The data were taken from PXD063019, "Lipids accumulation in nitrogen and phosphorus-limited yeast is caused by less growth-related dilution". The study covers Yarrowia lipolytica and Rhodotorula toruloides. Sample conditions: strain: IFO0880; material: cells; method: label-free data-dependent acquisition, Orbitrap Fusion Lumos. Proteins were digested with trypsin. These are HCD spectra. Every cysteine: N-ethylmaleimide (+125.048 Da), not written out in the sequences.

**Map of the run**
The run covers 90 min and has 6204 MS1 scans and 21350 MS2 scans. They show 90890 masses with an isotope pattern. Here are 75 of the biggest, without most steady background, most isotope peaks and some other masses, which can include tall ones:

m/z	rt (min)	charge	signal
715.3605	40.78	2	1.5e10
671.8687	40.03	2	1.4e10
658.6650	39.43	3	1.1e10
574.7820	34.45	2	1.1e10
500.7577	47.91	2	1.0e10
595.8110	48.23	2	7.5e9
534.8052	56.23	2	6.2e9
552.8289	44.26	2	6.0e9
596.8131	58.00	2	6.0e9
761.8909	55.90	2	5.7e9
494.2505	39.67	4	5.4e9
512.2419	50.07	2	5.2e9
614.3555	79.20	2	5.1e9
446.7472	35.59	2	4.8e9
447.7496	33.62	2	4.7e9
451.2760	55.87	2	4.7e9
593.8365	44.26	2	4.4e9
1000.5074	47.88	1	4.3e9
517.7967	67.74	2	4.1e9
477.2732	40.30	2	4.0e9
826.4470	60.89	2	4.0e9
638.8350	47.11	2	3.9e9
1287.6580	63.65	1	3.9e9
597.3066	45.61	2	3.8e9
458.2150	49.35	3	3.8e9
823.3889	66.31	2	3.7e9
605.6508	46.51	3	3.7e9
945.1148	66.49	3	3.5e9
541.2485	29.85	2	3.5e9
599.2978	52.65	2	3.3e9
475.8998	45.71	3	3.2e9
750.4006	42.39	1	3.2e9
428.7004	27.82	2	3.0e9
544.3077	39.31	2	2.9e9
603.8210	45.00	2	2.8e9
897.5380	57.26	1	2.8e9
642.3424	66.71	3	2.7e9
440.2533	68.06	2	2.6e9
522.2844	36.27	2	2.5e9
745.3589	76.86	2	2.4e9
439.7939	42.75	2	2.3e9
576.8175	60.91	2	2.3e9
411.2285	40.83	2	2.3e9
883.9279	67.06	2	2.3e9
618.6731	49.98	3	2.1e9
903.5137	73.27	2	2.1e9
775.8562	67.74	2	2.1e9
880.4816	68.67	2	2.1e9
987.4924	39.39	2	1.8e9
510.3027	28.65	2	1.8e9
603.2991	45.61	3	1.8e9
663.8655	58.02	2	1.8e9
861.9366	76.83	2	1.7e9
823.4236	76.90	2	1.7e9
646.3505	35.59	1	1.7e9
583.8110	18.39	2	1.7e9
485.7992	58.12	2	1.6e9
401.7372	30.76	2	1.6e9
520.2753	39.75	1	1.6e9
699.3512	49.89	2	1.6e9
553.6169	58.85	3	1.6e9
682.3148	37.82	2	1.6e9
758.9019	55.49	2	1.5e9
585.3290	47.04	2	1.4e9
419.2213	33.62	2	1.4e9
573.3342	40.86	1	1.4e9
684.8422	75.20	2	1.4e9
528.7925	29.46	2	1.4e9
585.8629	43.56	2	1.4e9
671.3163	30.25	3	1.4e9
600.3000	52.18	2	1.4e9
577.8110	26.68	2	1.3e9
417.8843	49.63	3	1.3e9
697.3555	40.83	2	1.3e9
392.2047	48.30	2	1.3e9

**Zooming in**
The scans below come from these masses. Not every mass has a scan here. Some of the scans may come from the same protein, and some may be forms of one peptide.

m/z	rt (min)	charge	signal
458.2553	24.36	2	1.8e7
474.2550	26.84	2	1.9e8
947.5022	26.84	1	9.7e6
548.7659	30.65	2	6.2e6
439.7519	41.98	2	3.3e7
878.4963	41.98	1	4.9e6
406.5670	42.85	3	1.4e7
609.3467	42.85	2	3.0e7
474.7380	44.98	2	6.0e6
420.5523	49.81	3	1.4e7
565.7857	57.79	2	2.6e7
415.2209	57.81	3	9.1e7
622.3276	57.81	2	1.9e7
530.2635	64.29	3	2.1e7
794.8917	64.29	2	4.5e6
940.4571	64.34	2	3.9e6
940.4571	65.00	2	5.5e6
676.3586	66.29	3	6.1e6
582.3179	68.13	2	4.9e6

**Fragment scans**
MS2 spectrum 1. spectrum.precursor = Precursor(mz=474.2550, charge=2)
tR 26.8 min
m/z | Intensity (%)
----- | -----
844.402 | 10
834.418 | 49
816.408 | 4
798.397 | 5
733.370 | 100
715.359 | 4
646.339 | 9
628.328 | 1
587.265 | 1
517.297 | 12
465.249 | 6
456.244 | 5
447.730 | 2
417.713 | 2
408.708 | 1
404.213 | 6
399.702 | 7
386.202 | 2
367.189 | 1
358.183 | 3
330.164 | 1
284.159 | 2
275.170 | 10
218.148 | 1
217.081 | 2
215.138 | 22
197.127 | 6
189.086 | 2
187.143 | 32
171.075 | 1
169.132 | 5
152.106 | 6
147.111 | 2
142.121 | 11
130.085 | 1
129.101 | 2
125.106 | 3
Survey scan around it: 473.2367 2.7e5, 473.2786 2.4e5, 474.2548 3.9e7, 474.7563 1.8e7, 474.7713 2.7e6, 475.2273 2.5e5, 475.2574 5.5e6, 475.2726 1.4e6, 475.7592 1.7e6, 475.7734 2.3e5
Likeliest peptide: LTSELEGAK (99%)
Peak identities:
  147.111 y1
  218.148 y2
  275.170 y3
  404.213 y4
  517.297 y5
  646.339 y6
  733.370 y7
  367.189 y7^2
  834.418 y8
  417.713 y8^2
  215.138 b2
  129.101 y1-H2O
  130.085 y1-NH3
  386.202 y4-H2O
  628.328 y6-H2O
  715.359 y7-H2O
  358.183 y7-H2O^2
  816.408 y8-H2O
  408.708 y8-H2O^2
  197.127 b2-H2O
  284.159 b3-H2O
  187.143 a2
  465.249 prec-H2O^2
  171.075 internal-TS-H2O
  189.086 internal-TS
  217.081 internal-SE
  330.164 internal-SEL

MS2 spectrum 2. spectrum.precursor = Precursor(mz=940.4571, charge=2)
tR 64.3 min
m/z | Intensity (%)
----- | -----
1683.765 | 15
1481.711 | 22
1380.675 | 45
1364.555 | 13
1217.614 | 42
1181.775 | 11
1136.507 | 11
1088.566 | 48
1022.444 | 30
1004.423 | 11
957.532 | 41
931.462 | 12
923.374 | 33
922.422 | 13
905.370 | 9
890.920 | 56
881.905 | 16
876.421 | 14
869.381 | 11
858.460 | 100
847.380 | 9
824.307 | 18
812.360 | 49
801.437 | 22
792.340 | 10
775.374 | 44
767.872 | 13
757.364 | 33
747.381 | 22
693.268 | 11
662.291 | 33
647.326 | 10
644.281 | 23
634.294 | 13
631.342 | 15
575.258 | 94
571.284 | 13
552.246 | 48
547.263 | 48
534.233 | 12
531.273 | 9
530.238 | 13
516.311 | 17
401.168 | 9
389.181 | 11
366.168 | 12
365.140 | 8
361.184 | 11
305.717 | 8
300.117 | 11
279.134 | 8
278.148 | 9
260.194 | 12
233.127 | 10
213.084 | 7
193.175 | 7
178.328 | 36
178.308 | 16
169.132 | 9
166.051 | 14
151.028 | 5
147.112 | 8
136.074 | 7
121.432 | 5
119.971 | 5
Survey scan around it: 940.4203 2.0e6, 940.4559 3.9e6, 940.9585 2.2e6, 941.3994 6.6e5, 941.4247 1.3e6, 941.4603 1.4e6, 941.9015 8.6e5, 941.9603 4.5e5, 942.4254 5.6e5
Likeliest peptide: VPDSTYEMVGGLDQQIK (99%)
Peak identities:
  147.112 y1
  260.194 y2
  516.311 y4
  631.342 y5
  801.437 y7
  858.460 y8
  957.532 y9
  1088.566 y10
  1217.614 y11
  1380.675 y12
  1481.711 y13
  1683.765 y15
  890.920 y16^2
  792.340 b7
  923.374 b8
  1022.444 b9
  881.905 y16-H2O^2
  905.370 b8-H2O
  1004.423 b9-H2O
  169.132 a2
  931.462 prec-H2O^2
  213.084 internal-PD
  300.117 internal-PDS
  693.268 internal-PDSTYE
  136.074 Y immonium

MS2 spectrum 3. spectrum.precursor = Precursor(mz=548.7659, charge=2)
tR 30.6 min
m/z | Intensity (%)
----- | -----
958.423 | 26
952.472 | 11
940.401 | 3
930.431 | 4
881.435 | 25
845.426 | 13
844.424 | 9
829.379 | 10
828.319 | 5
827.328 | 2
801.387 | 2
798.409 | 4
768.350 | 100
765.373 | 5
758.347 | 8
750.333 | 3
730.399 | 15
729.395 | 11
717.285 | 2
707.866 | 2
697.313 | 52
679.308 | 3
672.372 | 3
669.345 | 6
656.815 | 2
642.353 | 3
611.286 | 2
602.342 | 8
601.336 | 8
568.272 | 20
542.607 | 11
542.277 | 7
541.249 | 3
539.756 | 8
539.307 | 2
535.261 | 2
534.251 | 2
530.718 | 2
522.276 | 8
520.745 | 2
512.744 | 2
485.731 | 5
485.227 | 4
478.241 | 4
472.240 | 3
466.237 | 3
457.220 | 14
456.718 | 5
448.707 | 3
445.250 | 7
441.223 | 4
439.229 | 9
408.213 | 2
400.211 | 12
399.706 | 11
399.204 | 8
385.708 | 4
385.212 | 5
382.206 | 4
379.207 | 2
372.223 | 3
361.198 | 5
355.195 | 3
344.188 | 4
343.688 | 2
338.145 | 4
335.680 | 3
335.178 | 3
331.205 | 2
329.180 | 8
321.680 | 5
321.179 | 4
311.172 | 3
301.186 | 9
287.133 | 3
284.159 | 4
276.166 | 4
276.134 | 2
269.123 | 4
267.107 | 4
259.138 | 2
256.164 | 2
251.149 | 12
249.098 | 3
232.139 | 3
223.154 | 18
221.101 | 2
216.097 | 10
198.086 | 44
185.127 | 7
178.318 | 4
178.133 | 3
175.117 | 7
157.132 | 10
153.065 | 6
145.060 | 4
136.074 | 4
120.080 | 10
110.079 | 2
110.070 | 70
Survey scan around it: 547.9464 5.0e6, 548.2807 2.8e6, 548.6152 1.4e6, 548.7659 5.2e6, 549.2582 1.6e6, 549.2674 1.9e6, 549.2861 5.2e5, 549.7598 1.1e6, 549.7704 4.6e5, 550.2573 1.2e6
Likeliest peptide: GSALAEEYTR (99%)
Peak identities:
  175.117 y1
  276.166 y2
  439.229 y3
  568.272 y4
  697.313 y5
  768.350 y6
  881.435 y7
  441.223 y7^2
  952.472 y8
  145.060 b2
  216.097 b3
  329.180 b4
  259.138 y2-NH3
  679.308 y5-H2O
  750.333 y6-H2O
  198.086 b3-H2O
  311.172 b4-H2O
  382.206 b5-H2O
  301.186 a4
  539.756 prec-H2O^2
  157.132 internal-AL-CO
  185.127 internal-AL
  256.164 internal-ALA
  136.074 Y immonium

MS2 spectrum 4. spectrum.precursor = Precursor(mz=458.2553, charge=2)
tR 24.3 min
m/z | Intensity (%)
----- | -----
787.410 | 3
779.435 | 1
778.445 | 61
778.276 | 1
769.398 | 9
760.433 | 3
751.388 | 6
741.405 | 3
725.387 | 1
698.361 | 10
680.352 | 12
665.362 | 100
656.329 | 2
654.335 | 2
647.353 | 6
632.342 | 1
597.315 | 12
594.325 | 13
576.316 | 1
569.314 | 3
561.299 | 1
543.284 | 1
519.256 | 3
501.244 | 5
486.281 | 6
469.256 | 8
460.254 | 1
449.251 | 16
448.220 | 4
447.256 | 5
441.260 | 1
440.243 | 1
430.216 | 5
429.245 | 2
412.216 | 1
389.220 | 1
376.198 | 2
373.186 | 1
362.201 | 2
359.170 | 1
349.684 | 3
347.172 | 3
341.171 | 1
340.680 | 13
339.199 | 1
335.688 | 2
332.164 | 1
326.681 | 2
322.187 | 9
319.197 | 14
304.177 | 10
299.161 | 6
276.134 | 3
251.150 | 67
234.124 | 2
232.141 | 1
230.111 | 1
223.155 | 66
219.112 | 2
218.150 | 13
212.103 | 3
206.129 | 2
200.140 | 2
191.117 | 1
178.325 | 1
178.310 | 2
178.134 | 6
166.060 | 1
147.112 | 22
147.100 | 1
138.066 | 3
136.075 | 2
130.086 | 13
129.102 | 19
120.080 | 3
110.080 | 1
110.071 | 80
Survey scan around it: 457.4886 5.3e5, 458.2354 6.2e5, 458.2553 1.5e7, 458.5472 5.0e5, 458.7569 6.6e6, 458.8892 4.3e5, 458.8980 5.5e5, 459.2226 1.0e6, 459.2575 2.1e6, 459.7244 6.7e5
Likeliest peptide: HLAFQTAK (99%)
Peak identities:
  147.112 y1
  218.150 y2
  319.197 y3
  447.256 y4
  594.325 y5
  665.362 y6
  778.445 y7
  251.150 b2
  322.187 b3
  469.256 b4
  597.315 b5
  299.161 b5^2
  698.361 b6
  349.684 b6^2
  769.398 b7
  129.102 y1-H2O
  130.086 y1-NH3
  200.140 y2-H2O
  429.245 y4-H2O
  576.316 y5-H2O
  647.353 y6-H2O
  760.433 y7-H2O
  304.177 b3-H2O
  680.352 b6-H2O
  340.680 b6-H2O^2
  341.171 b6-NH3^2
  751.388 b7-H2O
  376.198 b7-H2O^2
  223.155 a2
  441.260 a4
  741.405 a7
  449.251 prec-H2O^2
  191.117 internal-AF-CO
  212.103 internal-QT-H2O
  219.112 internal-AF
  230.111 internal-QT
  276.134 internal-FQ
  347.172 internal-AFQ
  448.220 internal-AFQT
  460.254 internal-LAFQ
  110.071 H immonium
  120.080 F immonium

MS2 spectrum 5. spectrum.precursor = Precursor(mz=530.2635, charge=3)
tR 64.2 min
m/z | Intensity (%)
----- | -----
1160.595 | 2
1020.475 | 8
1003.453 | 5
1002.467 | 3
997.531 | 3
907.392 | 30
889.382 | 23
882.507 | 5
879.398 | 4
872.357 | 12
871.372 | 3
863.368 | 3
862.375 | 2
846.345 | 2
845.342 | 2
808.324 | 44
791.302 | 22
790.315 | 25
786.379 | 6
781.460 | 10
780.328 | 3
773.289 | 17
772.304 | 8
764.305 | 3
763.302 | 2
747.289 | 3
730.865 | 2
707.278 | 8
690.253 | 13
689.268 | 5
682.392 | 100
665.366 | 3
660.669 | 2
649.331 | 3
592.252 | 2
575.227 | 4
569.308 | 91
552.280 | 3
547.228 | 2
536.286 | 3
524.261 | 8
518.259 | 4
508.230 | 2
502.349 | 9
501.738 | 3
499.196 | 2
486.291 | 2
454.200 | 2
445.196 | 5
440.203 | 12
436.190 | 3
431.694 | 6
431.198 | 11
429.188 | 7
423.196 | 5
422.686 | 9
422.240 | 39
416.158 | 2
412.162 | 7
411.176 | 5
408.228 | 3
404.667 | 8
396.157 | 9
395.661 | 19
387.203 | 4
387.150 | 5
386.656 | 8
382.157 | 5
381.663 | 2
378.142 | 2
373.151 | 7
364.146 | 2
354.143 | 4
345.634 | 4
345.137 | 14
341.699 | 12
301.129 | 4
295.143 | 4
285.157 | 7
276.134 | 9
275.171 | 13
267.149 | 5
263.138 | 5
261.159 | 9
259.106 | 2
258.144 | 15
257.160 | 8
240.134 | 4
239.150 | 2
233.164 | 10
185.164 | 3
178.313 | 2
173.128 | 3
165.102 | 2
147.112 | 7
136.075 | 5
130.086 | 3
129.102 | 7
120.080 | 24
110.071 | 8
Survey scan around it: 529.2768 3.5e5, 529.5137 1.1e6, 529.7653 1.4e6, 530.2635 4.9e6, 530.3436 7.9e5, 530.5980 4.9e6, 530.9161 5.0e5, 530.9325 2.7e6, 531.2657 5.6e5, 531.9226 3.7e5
Likeliest peptide: QYHYDTVLFFQK (99%)
Peak identities:
  147.112 y1
  275.171 y2
  422.240 y3
  569.308 y4
  285.157 y4^2
  682.392 y5
  341.699 y5^2
  781.460 y6
  882.507 y7
  997.531 y8
  1160.595 y9
  649.331 y10^2
  730.865 y11^2
  429.188 b3
  592.252 b4
  707.278 b5
  354.143 b5^2
  808.324 b6
  404.667 b6^2
  907.392 b7
  454.200 b7^2
  1020.475 b8
  129.102 y1-H2O
  130.086 y1-NH3
  257.160 y2-H2O
  258.144 y2-NH3
  552.280 y4-NH3
  665.366 y5-NH3
  411.176 b3-H2O
  412.162 b3-NH3
  575.227 b4-NH3
  689.268 b5-H2O
  690.253 b5-NH3
  345.137 b5-H2O^2
  790.315 b6-H2O
  791.302 b6-NH3
  395.661 b6-H2O^2
  396.157 b6-NH3^2
  889.382 b7-H2O
  445.196 b7-H2O^2
  1002.467 b8-H2O
  1003.453 b8-NH3
  501.738 b8-H2O^2
  780.328 a6
  879.398 a7
  524.261 prec-H2O^3
  233.164 internal-LF-CO
  261.159 internal-LF
  267.149 internal-FF-CO
  276.134 internal-FQ
  295.143 internal-FF
  301.129 internal-YH
  408.228 internal-LFF
  416.158 internal-HYD
  536.286 internal-LFFQ
  110.071 H immonium
  120.080 F immonium
  136.075 Y immonium

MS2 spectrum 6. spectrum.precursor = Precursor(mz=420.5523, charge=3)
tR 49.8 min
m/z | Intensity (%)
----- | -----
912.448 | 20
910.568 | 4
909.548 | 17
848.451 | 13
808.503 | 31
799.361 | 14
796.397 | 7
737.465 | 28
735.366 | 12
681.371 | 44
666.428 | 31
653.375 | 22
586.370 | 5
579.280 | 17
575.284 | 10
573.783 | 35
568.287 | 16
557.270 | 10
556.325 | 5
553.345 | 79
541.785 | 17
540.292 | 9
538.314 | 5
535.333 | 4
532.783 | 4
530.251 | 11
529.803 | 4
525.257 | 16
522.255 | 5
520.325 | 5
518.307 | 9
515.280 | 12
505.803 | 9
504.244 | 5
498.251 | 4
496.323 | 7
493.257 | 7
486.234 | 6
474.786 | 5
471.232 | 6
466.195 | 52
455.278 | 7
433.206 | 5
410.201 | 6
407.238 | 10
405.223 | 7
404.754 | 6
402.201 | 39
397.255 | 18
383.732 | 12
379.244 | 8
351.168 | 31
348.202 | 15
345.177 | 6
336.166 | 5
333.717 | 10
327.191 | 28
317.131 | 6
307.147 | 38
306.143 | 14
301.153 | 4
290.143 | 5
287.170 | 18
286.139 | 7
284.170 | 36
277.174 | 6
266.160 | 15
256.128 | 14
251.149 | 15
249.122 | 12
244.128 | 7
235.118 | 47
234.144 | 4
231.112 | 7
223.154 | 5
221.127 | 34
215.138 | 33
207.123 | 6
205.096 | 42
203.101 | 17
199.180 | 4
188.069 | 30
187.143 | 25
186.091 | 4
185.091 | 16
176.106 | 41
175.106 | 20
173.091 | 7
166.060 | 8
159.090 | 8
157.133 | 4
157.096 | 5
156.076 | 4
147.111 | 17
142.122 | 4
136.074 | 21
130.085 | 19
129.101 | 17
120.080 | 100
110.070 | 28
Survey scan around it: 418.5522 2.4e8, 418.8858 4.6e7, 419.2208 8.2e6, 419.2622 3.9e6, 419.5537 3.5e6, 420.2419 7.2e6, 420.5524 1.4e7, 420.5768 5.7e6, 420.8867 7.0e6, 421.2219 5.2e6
Likeliest peptide: LPHLGYLDGM[Oxidation]K (99%)
Peak identities:
  147.111 y1
  351.168 y3
  466.195 y4
  579.280 y5
  290.143 y5^2
  799.361 y7
  912.448 y8
  525.257 y9^2
  573.783 y10^2
  348.202 b3
  518.307 b5
  681.371 b6
  557.270 b10^2
  129.101 y1-H2O
  130.085 y1-NH3
  287.170 y3-CH4SO
  515.280 y5-CH4SO
  735.366 y7-CH4SO
  848.451 y8-CH4SO
  493.257 y9-CH4SO^2
  541.785 y10-CH4SO^2
  653.375 a6
  286.139 internal-LDG
  405.223 internal-PHLG
  471.232 internal-HLGY
  568.287 internal-PHLGY
  110.070 H immonium
  136.074 Y immonium
Probably mixed in: FTTTAALGVIHK (3+, m/z 420.24): b2 249.122, y2 284.170, y3 397.255, y4 496.323, b5 522.255, y5 553.345, y6 666.428, y7 737.465, y8 808.503, y9 909.548

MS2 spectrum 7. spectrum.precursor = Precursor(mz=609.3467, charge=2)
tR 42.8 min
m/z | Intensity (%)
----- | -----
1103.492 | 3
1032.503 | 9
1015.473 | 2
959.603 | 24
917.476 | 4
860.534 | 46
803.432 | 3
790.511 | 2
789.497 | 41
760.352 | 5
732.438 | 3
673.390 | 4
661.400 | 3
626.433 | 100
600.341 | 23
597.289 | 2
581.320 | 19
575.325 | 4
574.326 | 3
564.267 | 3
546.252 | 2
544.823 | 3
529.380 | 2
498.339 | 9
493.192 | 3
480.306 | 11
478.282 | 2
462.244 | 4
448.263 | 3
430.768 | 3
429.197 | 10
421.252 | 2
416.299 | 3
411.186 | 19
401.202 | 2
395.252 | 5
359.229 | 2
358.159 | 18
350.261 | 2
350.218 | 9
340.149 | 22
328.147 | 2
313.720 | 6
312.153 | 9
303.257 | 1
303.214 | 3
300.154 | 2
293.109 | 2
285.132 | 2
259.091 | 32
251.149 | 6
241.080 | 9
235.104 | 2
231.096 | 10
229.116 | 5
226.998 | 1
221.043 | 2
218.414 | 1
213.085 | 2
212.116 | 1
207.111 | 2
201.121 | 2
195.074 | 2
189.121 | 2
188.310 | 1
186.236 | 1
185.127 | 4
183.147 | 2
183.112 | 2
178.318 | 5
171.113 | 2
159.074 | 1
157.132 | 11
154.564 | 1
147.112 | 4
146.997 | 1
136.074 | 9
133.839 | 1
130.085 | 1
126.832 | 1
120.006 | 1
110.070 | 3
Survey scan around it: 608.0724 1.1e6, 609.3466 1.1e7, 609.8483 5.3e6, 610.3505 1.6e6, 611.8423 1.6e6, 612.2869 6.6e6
Likeliest peptide: EEVAYPILRK (99%)
Peak identities:
  147.112 y1
  303.214 y2
  416.299 y3
  529.380 y4
  626.433 y5
  313.720 y5^2
  789.497 y6
  395.252 y6^2
  860.534 y7
  430.768 y7^2
  959.603 y8
  480.306 y8^2
  544.823 y9^2
  259.091 b2
  358.159 b3
  429.197 b4
  130.085 y1-NH3
  241.080 b2-H2O
  340.149 b3-H2O
  411.186 b4-H2O
  231.096 a2
  401.202 a4
  600.341 prec-H2O^2
  171.113 internal-VA
  201.121 internal-EV-CO
  229.116 internal-EV
  300.154 internal-EVA
  136.074 Y immonium

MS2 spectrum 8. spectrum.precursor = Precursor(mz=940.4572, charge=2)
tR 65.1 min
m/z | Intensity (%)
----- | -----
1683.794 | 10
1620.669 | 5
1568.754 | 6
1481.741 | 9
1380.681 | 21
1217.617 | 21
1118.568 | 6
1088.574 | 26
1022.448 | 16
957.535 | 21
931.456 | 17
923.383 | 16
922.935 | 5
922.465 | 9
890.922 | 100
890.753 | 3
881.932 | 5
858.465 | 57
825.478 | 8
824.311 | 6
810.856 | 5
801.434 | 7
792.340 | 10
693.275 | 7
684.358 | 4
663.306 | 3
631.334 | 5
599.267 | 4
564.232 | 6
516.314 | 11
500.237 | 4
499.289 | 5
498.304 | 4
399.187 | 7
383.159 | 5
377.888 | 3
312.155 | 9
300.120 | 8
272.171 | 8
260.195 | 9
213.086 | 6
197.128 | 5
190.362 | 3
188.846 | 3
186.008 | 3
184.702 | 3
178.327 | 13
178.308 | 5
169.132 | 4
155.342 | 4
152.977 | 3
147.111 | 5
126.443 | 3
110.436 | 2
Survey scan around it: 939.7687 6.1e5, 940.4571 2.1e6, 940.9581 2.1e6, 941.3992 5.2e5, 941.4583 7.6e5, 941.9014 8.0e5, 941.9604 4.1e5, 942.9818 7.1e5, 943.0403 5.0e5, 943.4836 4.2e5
Same precursor as scan 2. Shared peaks include scan 2's y8, y9, y10, y11, y12, y13, y15 and y16^2.
Likeliest peptide: VPDSTYEMVGGLDQQIK (99%)
Peak identities:
  147.111 y1
  260.195 y2
  516.314 y4
  631.334 y5
  801.434 y7
  858.465 y8
  957.535 y9
  1088.574 y10
  1217.617 y11
  1380.681 y12
  1481.741 y13
  1568.754 y14
  1683.794 y15
  890.922 y16^2
  197.128 b2
  312.155 b3
  399.187 b4
  500.237 b5
  663.306 b6
  792.340 b7
  923.383 b8
  1022.448 b9
  498.304 y4-H2O
  499.289 y4-NH3
  881.932 y16-H2O^2
  169.132 a2
  931.456 prec-H2O^2
  213.086 internal-PD
  300.120 internal-PDS
  564.232 internal-PDSTY
  693.275 internal-PDSTYE

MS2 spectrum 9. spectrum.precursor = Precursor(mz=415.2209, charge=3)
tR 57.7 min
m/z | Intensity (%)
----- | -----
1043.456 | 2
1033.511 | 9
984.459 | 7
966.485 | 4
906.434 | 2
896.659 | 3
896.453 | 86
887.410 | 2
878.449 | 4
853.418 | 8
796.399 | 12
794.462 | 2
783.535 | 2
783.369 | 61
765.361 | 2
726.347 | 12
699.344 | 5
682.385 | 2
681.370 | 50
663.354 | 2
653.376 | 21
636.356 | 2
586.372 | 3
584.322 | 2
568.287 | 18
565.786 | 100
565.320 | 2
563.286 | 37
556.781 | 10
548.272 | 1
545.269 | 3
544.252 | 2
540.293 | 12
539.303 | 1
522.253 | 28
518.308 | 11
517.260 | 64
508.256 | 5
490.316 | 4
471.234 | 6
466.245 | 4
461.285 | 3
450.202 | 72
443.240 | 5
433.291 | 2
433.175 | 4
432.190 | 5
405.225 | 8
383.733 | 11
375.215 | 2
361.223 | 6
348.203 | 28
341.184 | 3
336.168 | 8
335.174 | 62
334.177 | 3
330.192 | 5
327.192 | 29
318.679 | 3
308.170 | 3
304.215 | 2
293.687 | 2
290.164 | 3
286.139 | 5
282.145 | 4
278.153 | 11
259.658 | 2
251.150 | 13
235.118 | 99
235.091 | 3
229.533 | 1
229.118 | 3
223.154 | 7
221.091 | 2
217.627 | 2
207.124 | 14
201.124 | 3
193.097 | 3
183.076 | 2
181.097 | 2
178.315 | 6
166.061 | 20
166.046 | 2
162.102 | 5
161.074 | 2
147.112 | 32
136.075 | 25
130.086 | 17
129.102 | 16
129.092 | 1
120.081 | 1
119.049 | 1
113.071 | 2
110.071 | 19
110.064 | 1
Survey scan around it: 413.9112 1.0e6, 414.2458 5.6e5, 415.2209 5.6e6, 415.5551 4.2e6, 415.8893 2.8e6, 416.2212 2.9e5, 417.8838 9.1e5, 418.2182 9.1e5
Against scan 6, this peptide measures about 15.99 Da lighter. Recurring here: that scan's b3, b5, b6 and y1. Shifted by that mass, divided by the ion's charge: scan 6's y3 to 335.174, y4 to 450.202, y5 to 563.286, y5^2 to 282.145, y7 to 783.369.
Likeliest peptide: LPHLGYLDGMK (99%)
Peak identities:
  147.112 y1
  278.153 y2
  335.174 y3
  450.202 y4
  563.286 y5
  282.145 y5^2
  726.347 y6
  783.369 y7
  896.453 y8
  1033.511 y9
  517.260 y9^2
  565.786 y10^2
  348.203 b3
  461.285 b4
  518.308 b5
  259.658 b5^2
  681.370 b6
  794.462 b7
  129.102 y1-H2O
  130.086 y1-NH3
  432.190 y4-H2O
  433.175 y4-NH3
  545.269 y5-H2O
  765.361 y7-H2O
  878.449 y8-H2O
  508.256 y9-H2O^2
  556.781 y10-H2O^2
  330.192 b3-H2O
  663.354 b6-H2O
  433.291 a4
  490.316 a5
  653.376 a6
  193.097 internal-GY-CO
  201.124 internal-LD-CO
  207.124 internal-PH-CO
  221.091 internal-GY
  223.154 internal-HL-CO
  229.118 internal-LD
  235.118 internal-PH
  251.150 internal-HL
  286.139 internal-LDG
  308.170 internal-HLG
  334.177 internal-LGY
  405.225 internal-PHLG
  471.234 internal-HLGY
  568.287 internal-PHLGY
  110.071 H immonium
  136.075 Y immonium

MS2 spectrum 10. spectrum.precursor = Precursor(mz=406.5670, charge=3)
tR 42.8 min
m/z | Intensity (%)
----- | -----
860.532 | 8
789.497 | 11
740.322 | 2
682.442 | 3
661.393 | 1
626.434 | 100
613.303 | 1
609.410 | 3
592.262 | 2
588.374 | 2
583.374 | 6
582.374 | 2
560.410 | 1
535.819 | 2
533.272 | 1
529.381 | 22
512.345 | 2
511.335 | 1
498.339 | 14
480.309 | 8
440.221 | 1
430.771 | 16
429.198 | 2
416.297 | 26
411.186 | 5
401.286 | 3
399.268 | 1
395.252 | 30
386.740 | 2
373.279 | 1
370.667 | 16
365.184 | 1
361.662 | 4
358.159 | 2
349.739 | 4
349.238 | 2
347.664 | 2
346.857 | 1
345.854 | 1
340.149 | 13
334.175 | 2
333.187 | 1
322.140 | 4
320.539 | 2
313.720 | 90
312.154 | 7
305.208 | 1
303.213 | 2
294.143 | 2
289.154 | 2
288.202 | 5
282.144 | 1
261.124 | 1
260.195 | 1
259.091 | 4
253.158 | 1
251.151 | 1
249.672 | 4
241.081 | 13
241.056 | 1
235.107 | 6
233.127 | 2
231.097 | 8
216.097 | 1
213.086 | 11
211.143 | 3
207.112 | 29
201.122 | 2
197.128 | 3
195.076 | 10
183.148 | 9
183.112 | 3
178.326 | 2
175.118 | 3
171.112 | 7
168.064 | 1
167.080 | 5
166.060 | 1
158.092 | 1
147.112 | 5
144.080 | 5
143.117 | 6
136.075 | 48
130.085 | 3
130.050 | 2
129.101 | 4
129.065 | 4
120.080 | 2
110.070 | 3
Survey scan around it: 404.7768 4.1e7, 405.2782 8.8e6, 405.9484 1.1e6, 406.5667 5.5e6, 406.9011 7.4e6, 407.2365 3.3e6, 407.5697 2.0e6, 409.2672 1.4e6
Same neutral mass as scan 7, at another charge and at about the same time. Shared peaks include scan 7's y4, y5, y5^2, y6, y6^2, y7, y7^2 and y8^2.
Likeliest peptide: EEVAYPILRK (99%)
Peak identities:
  147.112 y1
  303.213 y2
  416.297 y3
  529.381 y4
  626.434 y5
  313.720 y5^2
  789.497 y6
  395.252 y6^2
  860.532 y7
  430.771 y7^2
  480.309 y8^2
  320.539 y8^3
  259.091 b2
  358.159 b3
  429.198 b4
  592.262 b5
  129.101 y1-H2O
  130.085 y1-NH3
  399.268 y3-NH3
  609.410 y5-NH3
  305.208 y5-NH3^2
  386.740 y6-NH3^2
  535.819 y9-H2O^2
  241.081 b2-H2O
  340.149 b3-H2O
  411.186 b4-H2O
  231.097 a2
  143.117 internal-VA-CO
  171.112 internal-VA
  183.148 internal-PI-CO
  207.112 internal-AY-CO
  211.143 internal-PI
  233.127 internal-YP-CO
  235.107 internal-AY
  261.124 internal-YP
  334.175 internal-VAY
  136.075 Y immonium

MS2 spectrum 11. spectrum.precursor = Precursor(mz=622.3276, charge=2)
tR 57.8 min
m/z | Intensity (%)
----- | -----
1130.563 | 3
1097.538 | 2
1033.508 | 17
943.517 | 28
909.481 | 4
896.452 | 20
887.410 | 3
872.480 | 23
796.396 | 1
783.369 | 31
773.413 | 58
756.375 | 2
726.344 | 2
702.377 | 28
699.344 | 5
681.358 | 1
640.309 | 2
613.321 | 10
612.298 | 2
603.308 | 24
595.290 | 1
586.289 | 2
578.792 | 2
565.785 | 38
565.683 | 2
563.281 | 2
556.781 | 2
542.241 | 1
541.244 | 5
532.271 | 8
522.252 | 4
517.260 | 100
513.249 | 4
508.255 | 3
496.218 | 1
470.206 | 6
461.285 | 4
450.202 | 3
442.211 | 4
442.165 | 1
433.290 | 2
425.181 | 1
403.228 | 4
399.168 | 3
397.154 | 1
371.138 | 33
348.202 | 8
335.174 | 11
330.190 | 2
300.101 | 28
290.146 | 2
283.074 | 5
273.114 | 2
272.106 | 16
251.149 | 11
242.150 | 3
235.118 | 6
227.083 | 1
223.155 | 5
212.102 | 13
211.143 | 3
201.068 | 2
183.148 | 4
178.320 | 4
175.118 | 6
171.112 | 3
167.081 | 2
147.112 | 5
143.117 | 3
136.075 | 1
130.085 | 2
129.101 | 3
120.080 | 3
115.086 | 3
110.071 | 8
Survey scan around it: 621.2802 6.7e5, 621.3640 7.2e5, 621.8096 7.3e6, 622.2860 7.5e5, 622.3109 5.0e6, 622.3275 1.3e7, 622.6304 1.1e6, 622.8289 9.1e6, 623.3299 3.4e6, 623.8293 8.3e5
Same neutral mass as scan 9, at another charge and at about the same time. Shared peaks include scan 9's y4, y5, y6, y7, y8, y9, y9^2 and y10^2.
Likeliest peptide: LPHLGYLDGMK (99%)
Peak identities:
  147.112 y1
  335.174 y3
  450.202 y4
  563.281 y5
  726.344 y6
  783.369 y7
  896.452 y8
  1033.508 y9
  517.260 y9^2
  1130.563 y10
  565.785 y10^2
  211.143 b2
  348.202 b3
  461.285 b4
  909.481 b8
  1097.538 b10
  129.101 y1-H2O
  130.085 y1-NH3
  508.255 y9-H2O^2
  556.781 y10-H2O^2
  330.190 b3-H2O
  183.148 a2
  433.290 a4
  613.321 prec-H2O^2
  143.117 internal-LG-CO
  171.112 internal-LG
  223.155 internal-HL-CO
  235.118 internal-PH
  251.149 internal-HL
  110.071 H immonium
  136.075 Y immonium

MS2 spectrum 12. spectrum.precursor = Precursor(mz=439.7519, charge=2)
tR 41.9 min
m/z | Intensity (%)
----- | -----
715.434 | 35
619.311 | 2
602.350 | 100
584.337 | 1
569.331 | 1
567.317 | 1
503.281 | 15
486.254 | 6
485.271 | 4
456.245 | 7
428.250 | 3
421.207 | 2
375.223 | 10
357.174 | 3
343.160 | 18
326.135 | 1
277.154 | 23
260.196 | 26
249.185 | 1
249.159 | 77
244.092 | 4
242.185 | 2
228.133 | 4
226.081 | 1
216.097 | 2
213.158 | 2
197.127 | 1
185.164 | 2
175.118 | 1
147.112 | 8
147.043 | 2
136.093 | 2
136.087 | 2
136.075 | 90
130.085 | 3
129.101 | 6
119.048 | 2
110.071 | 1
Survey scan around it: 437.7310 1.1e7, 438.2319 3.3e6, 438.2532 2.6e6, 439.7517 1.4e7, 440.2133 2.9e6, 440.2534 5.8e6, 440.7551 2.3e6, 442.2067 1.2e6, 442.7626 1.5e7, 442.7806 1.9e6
Likeliest peptide: YLVQDLK (95%) / YLVQDIK (5%)
I/L variants: identical fragment masses.
Peak identities (best match):
  147.112 y1
  260.196 y2
  375.223 y3
  503.281 y4
  602.350 y5
  715.434 y6
  277.154 b2
  619.311 b5
  129.101 y1-H2O
  130.085 y1-NH3
  242.185 y2-H2O
  485.271 y4-H2O
  486.254 y4-NH3
  584.337 y5-H2O
  249.159 a2
  185.164 internal-LV-CO
  213.158 internal-LV
  216.097 internal-QD-CO
  228.133 internal-VQ
  244.092 internal-QD
  343.160 internal-VQD
  357.174 internal-QDL
  456.245 internal-LVQD
  136.075 Y immonium

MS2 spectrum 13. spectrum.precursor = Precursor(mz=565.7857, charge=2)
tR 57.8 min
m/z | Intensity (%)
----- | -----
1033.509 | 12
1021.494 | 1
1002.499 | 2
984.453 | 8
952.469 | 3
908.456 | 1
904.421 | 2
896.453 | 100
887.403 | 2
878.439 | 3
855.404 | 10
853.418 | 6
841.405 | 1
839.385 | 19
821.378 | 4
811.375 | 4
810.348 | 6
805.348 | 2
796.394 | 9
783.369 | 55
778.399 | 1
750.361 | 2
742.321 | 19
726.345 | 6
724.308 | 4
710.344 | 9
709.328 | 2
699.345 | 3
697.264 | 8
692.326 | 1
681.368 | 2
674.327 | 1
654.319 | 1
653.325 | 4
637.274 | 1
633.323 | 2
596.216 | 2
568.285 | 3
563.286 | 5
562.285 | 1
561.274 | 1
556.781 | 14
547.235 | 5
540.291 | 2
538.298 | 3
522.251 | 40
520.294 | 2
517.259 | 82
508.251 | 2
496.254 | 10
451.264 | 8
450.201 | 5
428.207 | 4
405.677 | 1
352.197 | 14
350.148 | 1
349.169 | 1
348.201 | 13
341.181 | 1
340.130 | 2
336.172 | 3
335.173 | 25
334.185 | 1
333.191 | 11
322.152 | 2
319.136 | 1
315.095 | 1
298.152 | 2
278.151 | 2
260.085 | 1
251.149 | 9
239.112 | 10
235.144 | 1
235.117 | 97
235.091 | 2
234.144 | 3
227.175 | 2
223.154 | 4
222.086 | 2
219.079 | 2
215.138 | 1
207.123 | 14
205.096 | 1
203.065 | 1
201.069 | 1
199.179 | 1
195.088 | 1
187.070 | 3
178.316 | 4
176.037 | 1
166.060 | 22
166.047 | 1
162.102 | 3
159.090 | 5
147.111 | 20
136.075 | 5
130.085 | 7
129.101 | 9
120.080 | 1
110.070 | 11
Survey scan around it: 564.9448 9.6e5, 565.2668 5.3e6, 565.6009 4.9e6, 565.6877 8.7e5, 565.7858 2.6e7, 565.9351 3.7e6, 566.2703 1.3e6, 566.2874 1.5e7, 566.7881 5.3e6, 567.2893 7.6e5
Against scan 11, this peptide measures about 113.08 Da lighter. The two peak together, so the shorter may have broken off the longer in the ion source. The peaks in common include scan 11's y3, y4, y5, y6, y7, y8, y9 and y9^2. Moved by the same mass: scan 11's b3 to 235.117 (b2 here), b4 to 348.201 (b3 here), b8 to 796.394 (b7 here), b10 to 984.453 (b9 here).
Likeliest peptide: PHLGYLDGMK (99%)
Peak identities:
  147.111 y1
  278.151 y2
  335.173 y3
  450.201 y4
  563.286 y5
  726.345 y6
  783.369 y7
  896.453 y8
  1033.509 y9
  517.259 y9^2
  235.117 b2
  348.201 b3
  568.285 b5
  681.368 b6
  796.394 b7
  853.418 b8
  984.453 b9
  129.101 y1-H2O
  130.085 y1-NH3
  878.439 y8-H2O
  508.251 y9-H2O^2
  207.123 a2
  540.291 a5
  556.781 prec-H2O^2
  223.154 internal-HL-CO
  251.149 internal-HL
  110.070 H immonium
  136.075 Y immonium

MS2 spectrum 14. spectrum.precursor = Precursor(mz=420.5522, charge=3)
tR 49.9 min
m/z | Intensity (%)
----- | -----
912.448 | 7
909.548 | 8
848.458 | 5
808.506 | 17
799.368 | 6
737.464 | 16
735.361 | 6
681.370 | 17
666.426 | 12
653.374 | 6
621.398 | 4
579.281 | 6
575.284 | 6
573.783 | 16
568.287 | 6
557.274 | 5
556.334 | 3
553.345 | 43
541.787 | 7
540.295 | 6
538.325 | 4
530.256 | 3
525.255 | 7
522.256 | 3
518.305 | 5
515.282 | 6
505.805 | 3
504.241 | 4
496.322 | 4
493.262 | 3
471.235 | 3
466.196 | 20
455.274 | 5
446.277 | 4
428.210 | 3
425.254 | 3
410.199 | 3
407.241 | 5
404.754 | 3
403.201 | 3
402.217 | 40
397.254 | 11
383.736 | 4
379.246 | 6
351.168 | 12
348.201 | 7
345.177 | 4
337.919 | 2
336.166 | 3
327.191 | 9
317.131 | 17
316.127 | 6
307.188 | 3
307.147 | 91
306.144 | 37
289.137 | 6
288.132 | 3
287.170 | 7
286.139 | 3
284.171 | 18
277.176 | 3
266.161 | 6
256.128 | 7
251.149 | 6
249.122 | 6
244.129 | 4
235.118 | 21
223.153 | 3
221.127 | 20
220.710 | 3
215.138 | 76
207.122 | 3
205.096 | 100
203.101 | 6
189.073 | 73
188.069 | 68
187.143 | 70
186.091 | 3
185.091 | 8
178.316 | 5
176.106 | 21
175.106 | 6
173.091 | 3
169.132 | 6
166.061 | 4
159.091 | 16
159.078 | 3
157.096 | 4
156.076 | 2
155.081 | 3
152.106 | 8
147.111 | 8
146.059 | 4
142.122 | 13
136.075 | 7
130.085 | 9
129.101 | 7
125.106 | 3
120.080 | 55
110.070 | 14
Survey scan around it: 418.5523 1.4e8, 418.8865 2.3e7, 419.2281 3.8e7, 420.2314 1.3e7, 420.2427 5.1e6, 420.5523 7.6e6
The same precursor as scan 6 and at about the same time. The peaks in common include that scan's y1, y3, y4, y5, y7, y8, y9^2 and y10^2.
Likeliest peptide: LPHLGYLDGM[Oxidation]K (90%)
Peak identities:
  147.111 y1
  351.168 y3
  466.196 y4
  579.281 y5
  799.368 y7
  912.448 y8
  525.255 y9^2
  573.783 y10^2
  348.201 b3
  518.305 b5
  681.370 b6
  557.274 b10^2
  129.101 y1-H2O
  130.085 y1-NH3
  287.170 y3-CH4SO
  515.282 y5-CH4SO
  735.361 y7-CH4SO
  541.787 y10-CH4SO^2
  653.374 a6
  110.070 H immonium
  136.075 Y immonium
Probably mixed in: FTTTAALGVIHK (3+, m/z 420.24): b2 249.122, y2 284.171, y3 397.254, y4 496.322, b5 522.256, y5 553.345, y6 666.426, y7 737.464, y8 808.506, y9 909.548

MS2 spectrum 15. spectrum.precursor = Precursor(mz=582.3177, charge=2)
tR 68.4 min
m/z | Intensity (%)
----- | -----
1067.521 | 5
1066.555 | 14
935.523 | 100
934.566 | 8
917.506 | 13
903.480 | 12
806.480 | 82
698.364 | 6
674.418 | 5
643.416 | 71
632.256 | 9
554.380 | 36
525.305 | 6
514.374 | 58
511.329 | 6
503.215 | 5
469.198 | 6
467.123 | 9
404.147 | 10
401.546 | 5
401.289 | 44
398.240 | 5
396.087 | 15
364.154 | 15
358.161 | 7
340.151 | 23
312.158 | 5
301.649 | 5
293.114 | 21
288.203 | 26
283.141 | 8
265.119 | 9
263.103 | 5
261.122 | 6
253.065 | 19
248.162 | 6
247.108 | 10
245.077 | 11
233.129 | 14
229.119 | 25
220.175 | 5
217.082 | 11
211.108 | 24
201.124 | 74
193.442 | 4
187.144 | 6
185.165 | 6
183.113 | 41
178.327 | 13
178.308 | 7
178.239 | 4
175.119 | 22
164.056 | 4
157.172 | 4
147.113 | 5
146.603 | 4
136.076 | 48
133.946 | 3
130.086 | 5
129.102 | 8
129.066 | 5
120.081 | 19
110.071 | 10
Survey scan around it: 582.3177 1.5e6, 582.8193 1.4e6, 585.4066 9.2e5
Likeliest peptide: EVEYELLLR (99%)
Peak identities:
  175.119 y1
  288.203 y2
  401.289 y3
  514.374 y4
  643.416 y5
  806.480 y6
  935.523 y7
  229.119 b2
  358.161 b3
  917.506 y7-H2O
  211.108 b2-H2O
  340.151 b3-H2O
  503.215 b4-H2O
  632.256 b5-H2O
  201.124 a2
  265.119 internal-EY-CO
  293.114 internal-EY
  136.076 Y immonium

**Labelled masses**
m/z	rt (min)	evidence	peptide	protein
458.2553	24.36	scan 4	HLAFQTAK	Protein mago nashi (A0A0K3CM30)
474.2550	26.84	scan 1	LTSELEGAK	FAD/NAD(P)-binding domain-containing protein (A0A2T0A1M3)
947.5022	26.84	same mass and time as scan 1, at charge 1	LTSELEGAK	FAD/NAD(P)-binding domain-containing protein (A0A2T0A1M3)
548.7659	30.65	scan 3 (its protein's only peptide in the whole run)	GSALAEEYTR	Ras guanine nucleotide exchange factor domain-containing protein (A0A2T0A3M4) (rests on one peptide)
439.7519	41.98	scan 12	YLVQDLK	Protein mago nashi (A0A0K3CM30)
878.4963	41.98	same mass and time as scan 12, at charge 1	YLVQDLK	Protein mago nashi (A0A0K3CM30)
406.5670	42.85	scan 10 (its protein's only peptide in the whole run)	EEVAYPILRK	Dolichyl-diphosphooligosaccharide--protein glycosyltransferase subunit STT3 (A0A061BJS2) (rests on one peptide)
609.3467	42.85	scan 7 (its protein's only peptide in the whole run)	EEVAYPILRK	Dolichyl-diphosphooligosaccharide--protein glycosyltransferase subunit STT3 (A0A061BJS2) (rests on one peptide)
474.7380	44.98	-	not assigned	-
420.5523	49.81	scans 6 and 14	LPHLGYLDGM[Oxidation]K	FGENESH: predicted gene_2.299 protein (A0A0K3C6J7)
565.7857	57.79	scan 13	PHLGYLDGMK	FGENESH: predicted gene_2.299 protein (A0A0K3C6J7)
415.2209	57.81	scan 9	LPHLGYLDGMK	FGENESH: predicted gene_2.299 protein (A0A0K3C6J7)
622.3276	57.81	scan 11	LPHLGYLDGMK	FGENESH: predicted gene_2.299 protein (A0A0K3C6J7)
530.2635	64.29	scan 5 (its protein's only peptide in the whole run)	QYHYDTVLFFQK	DNA mismatch repair protein (A0A511KB66) (rests on one peptide)
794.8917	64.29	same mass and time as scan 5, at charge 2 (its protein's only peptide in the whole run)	QYHYDTVLFFQK	DNA mismatch repair protein (A0A511KB66) (rests on one peptide)
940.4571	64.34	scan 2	VPDSTYEMVGGLDQQIK	26S proteasome regulatory subunit 8 homolog (A0A0K3CC06)
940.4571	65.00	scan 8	VPDSTYEMVGGLDQQIK	26S proteasome regulatory subunit 8 homolog (A0A0K3CC06)
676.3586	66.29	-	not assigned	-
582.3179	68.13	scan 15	EVEYELLLR	FAD/NAD(P)-binding domain-containing protein (A0A2T0A1M3)

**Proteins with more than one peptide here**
- Scans 1 and 15: 2 peptides of FAD/NAD(P)-binding domain-containing protein (AAT19DRAFT_10017, A0A2T0A1M3). These scans cover residues 126-134 and 294-302 of its 469 residues.
- Scans 4 and 12: 2 peptides of Protein mago nashi (FGENESH: predicted gene_7.502, A0A0K3CM30). These scans cover residues 96-103 and 124-130 of its 147 residues.
- Scans 6, 9, 11, 13 and 14: 2 peptides of FGENESH: predicted gene_2.299 protein (FGENESH: predicted gene_2.299, A0A0K3C6J7). These scans cover residues 216-226 of its 633 residues.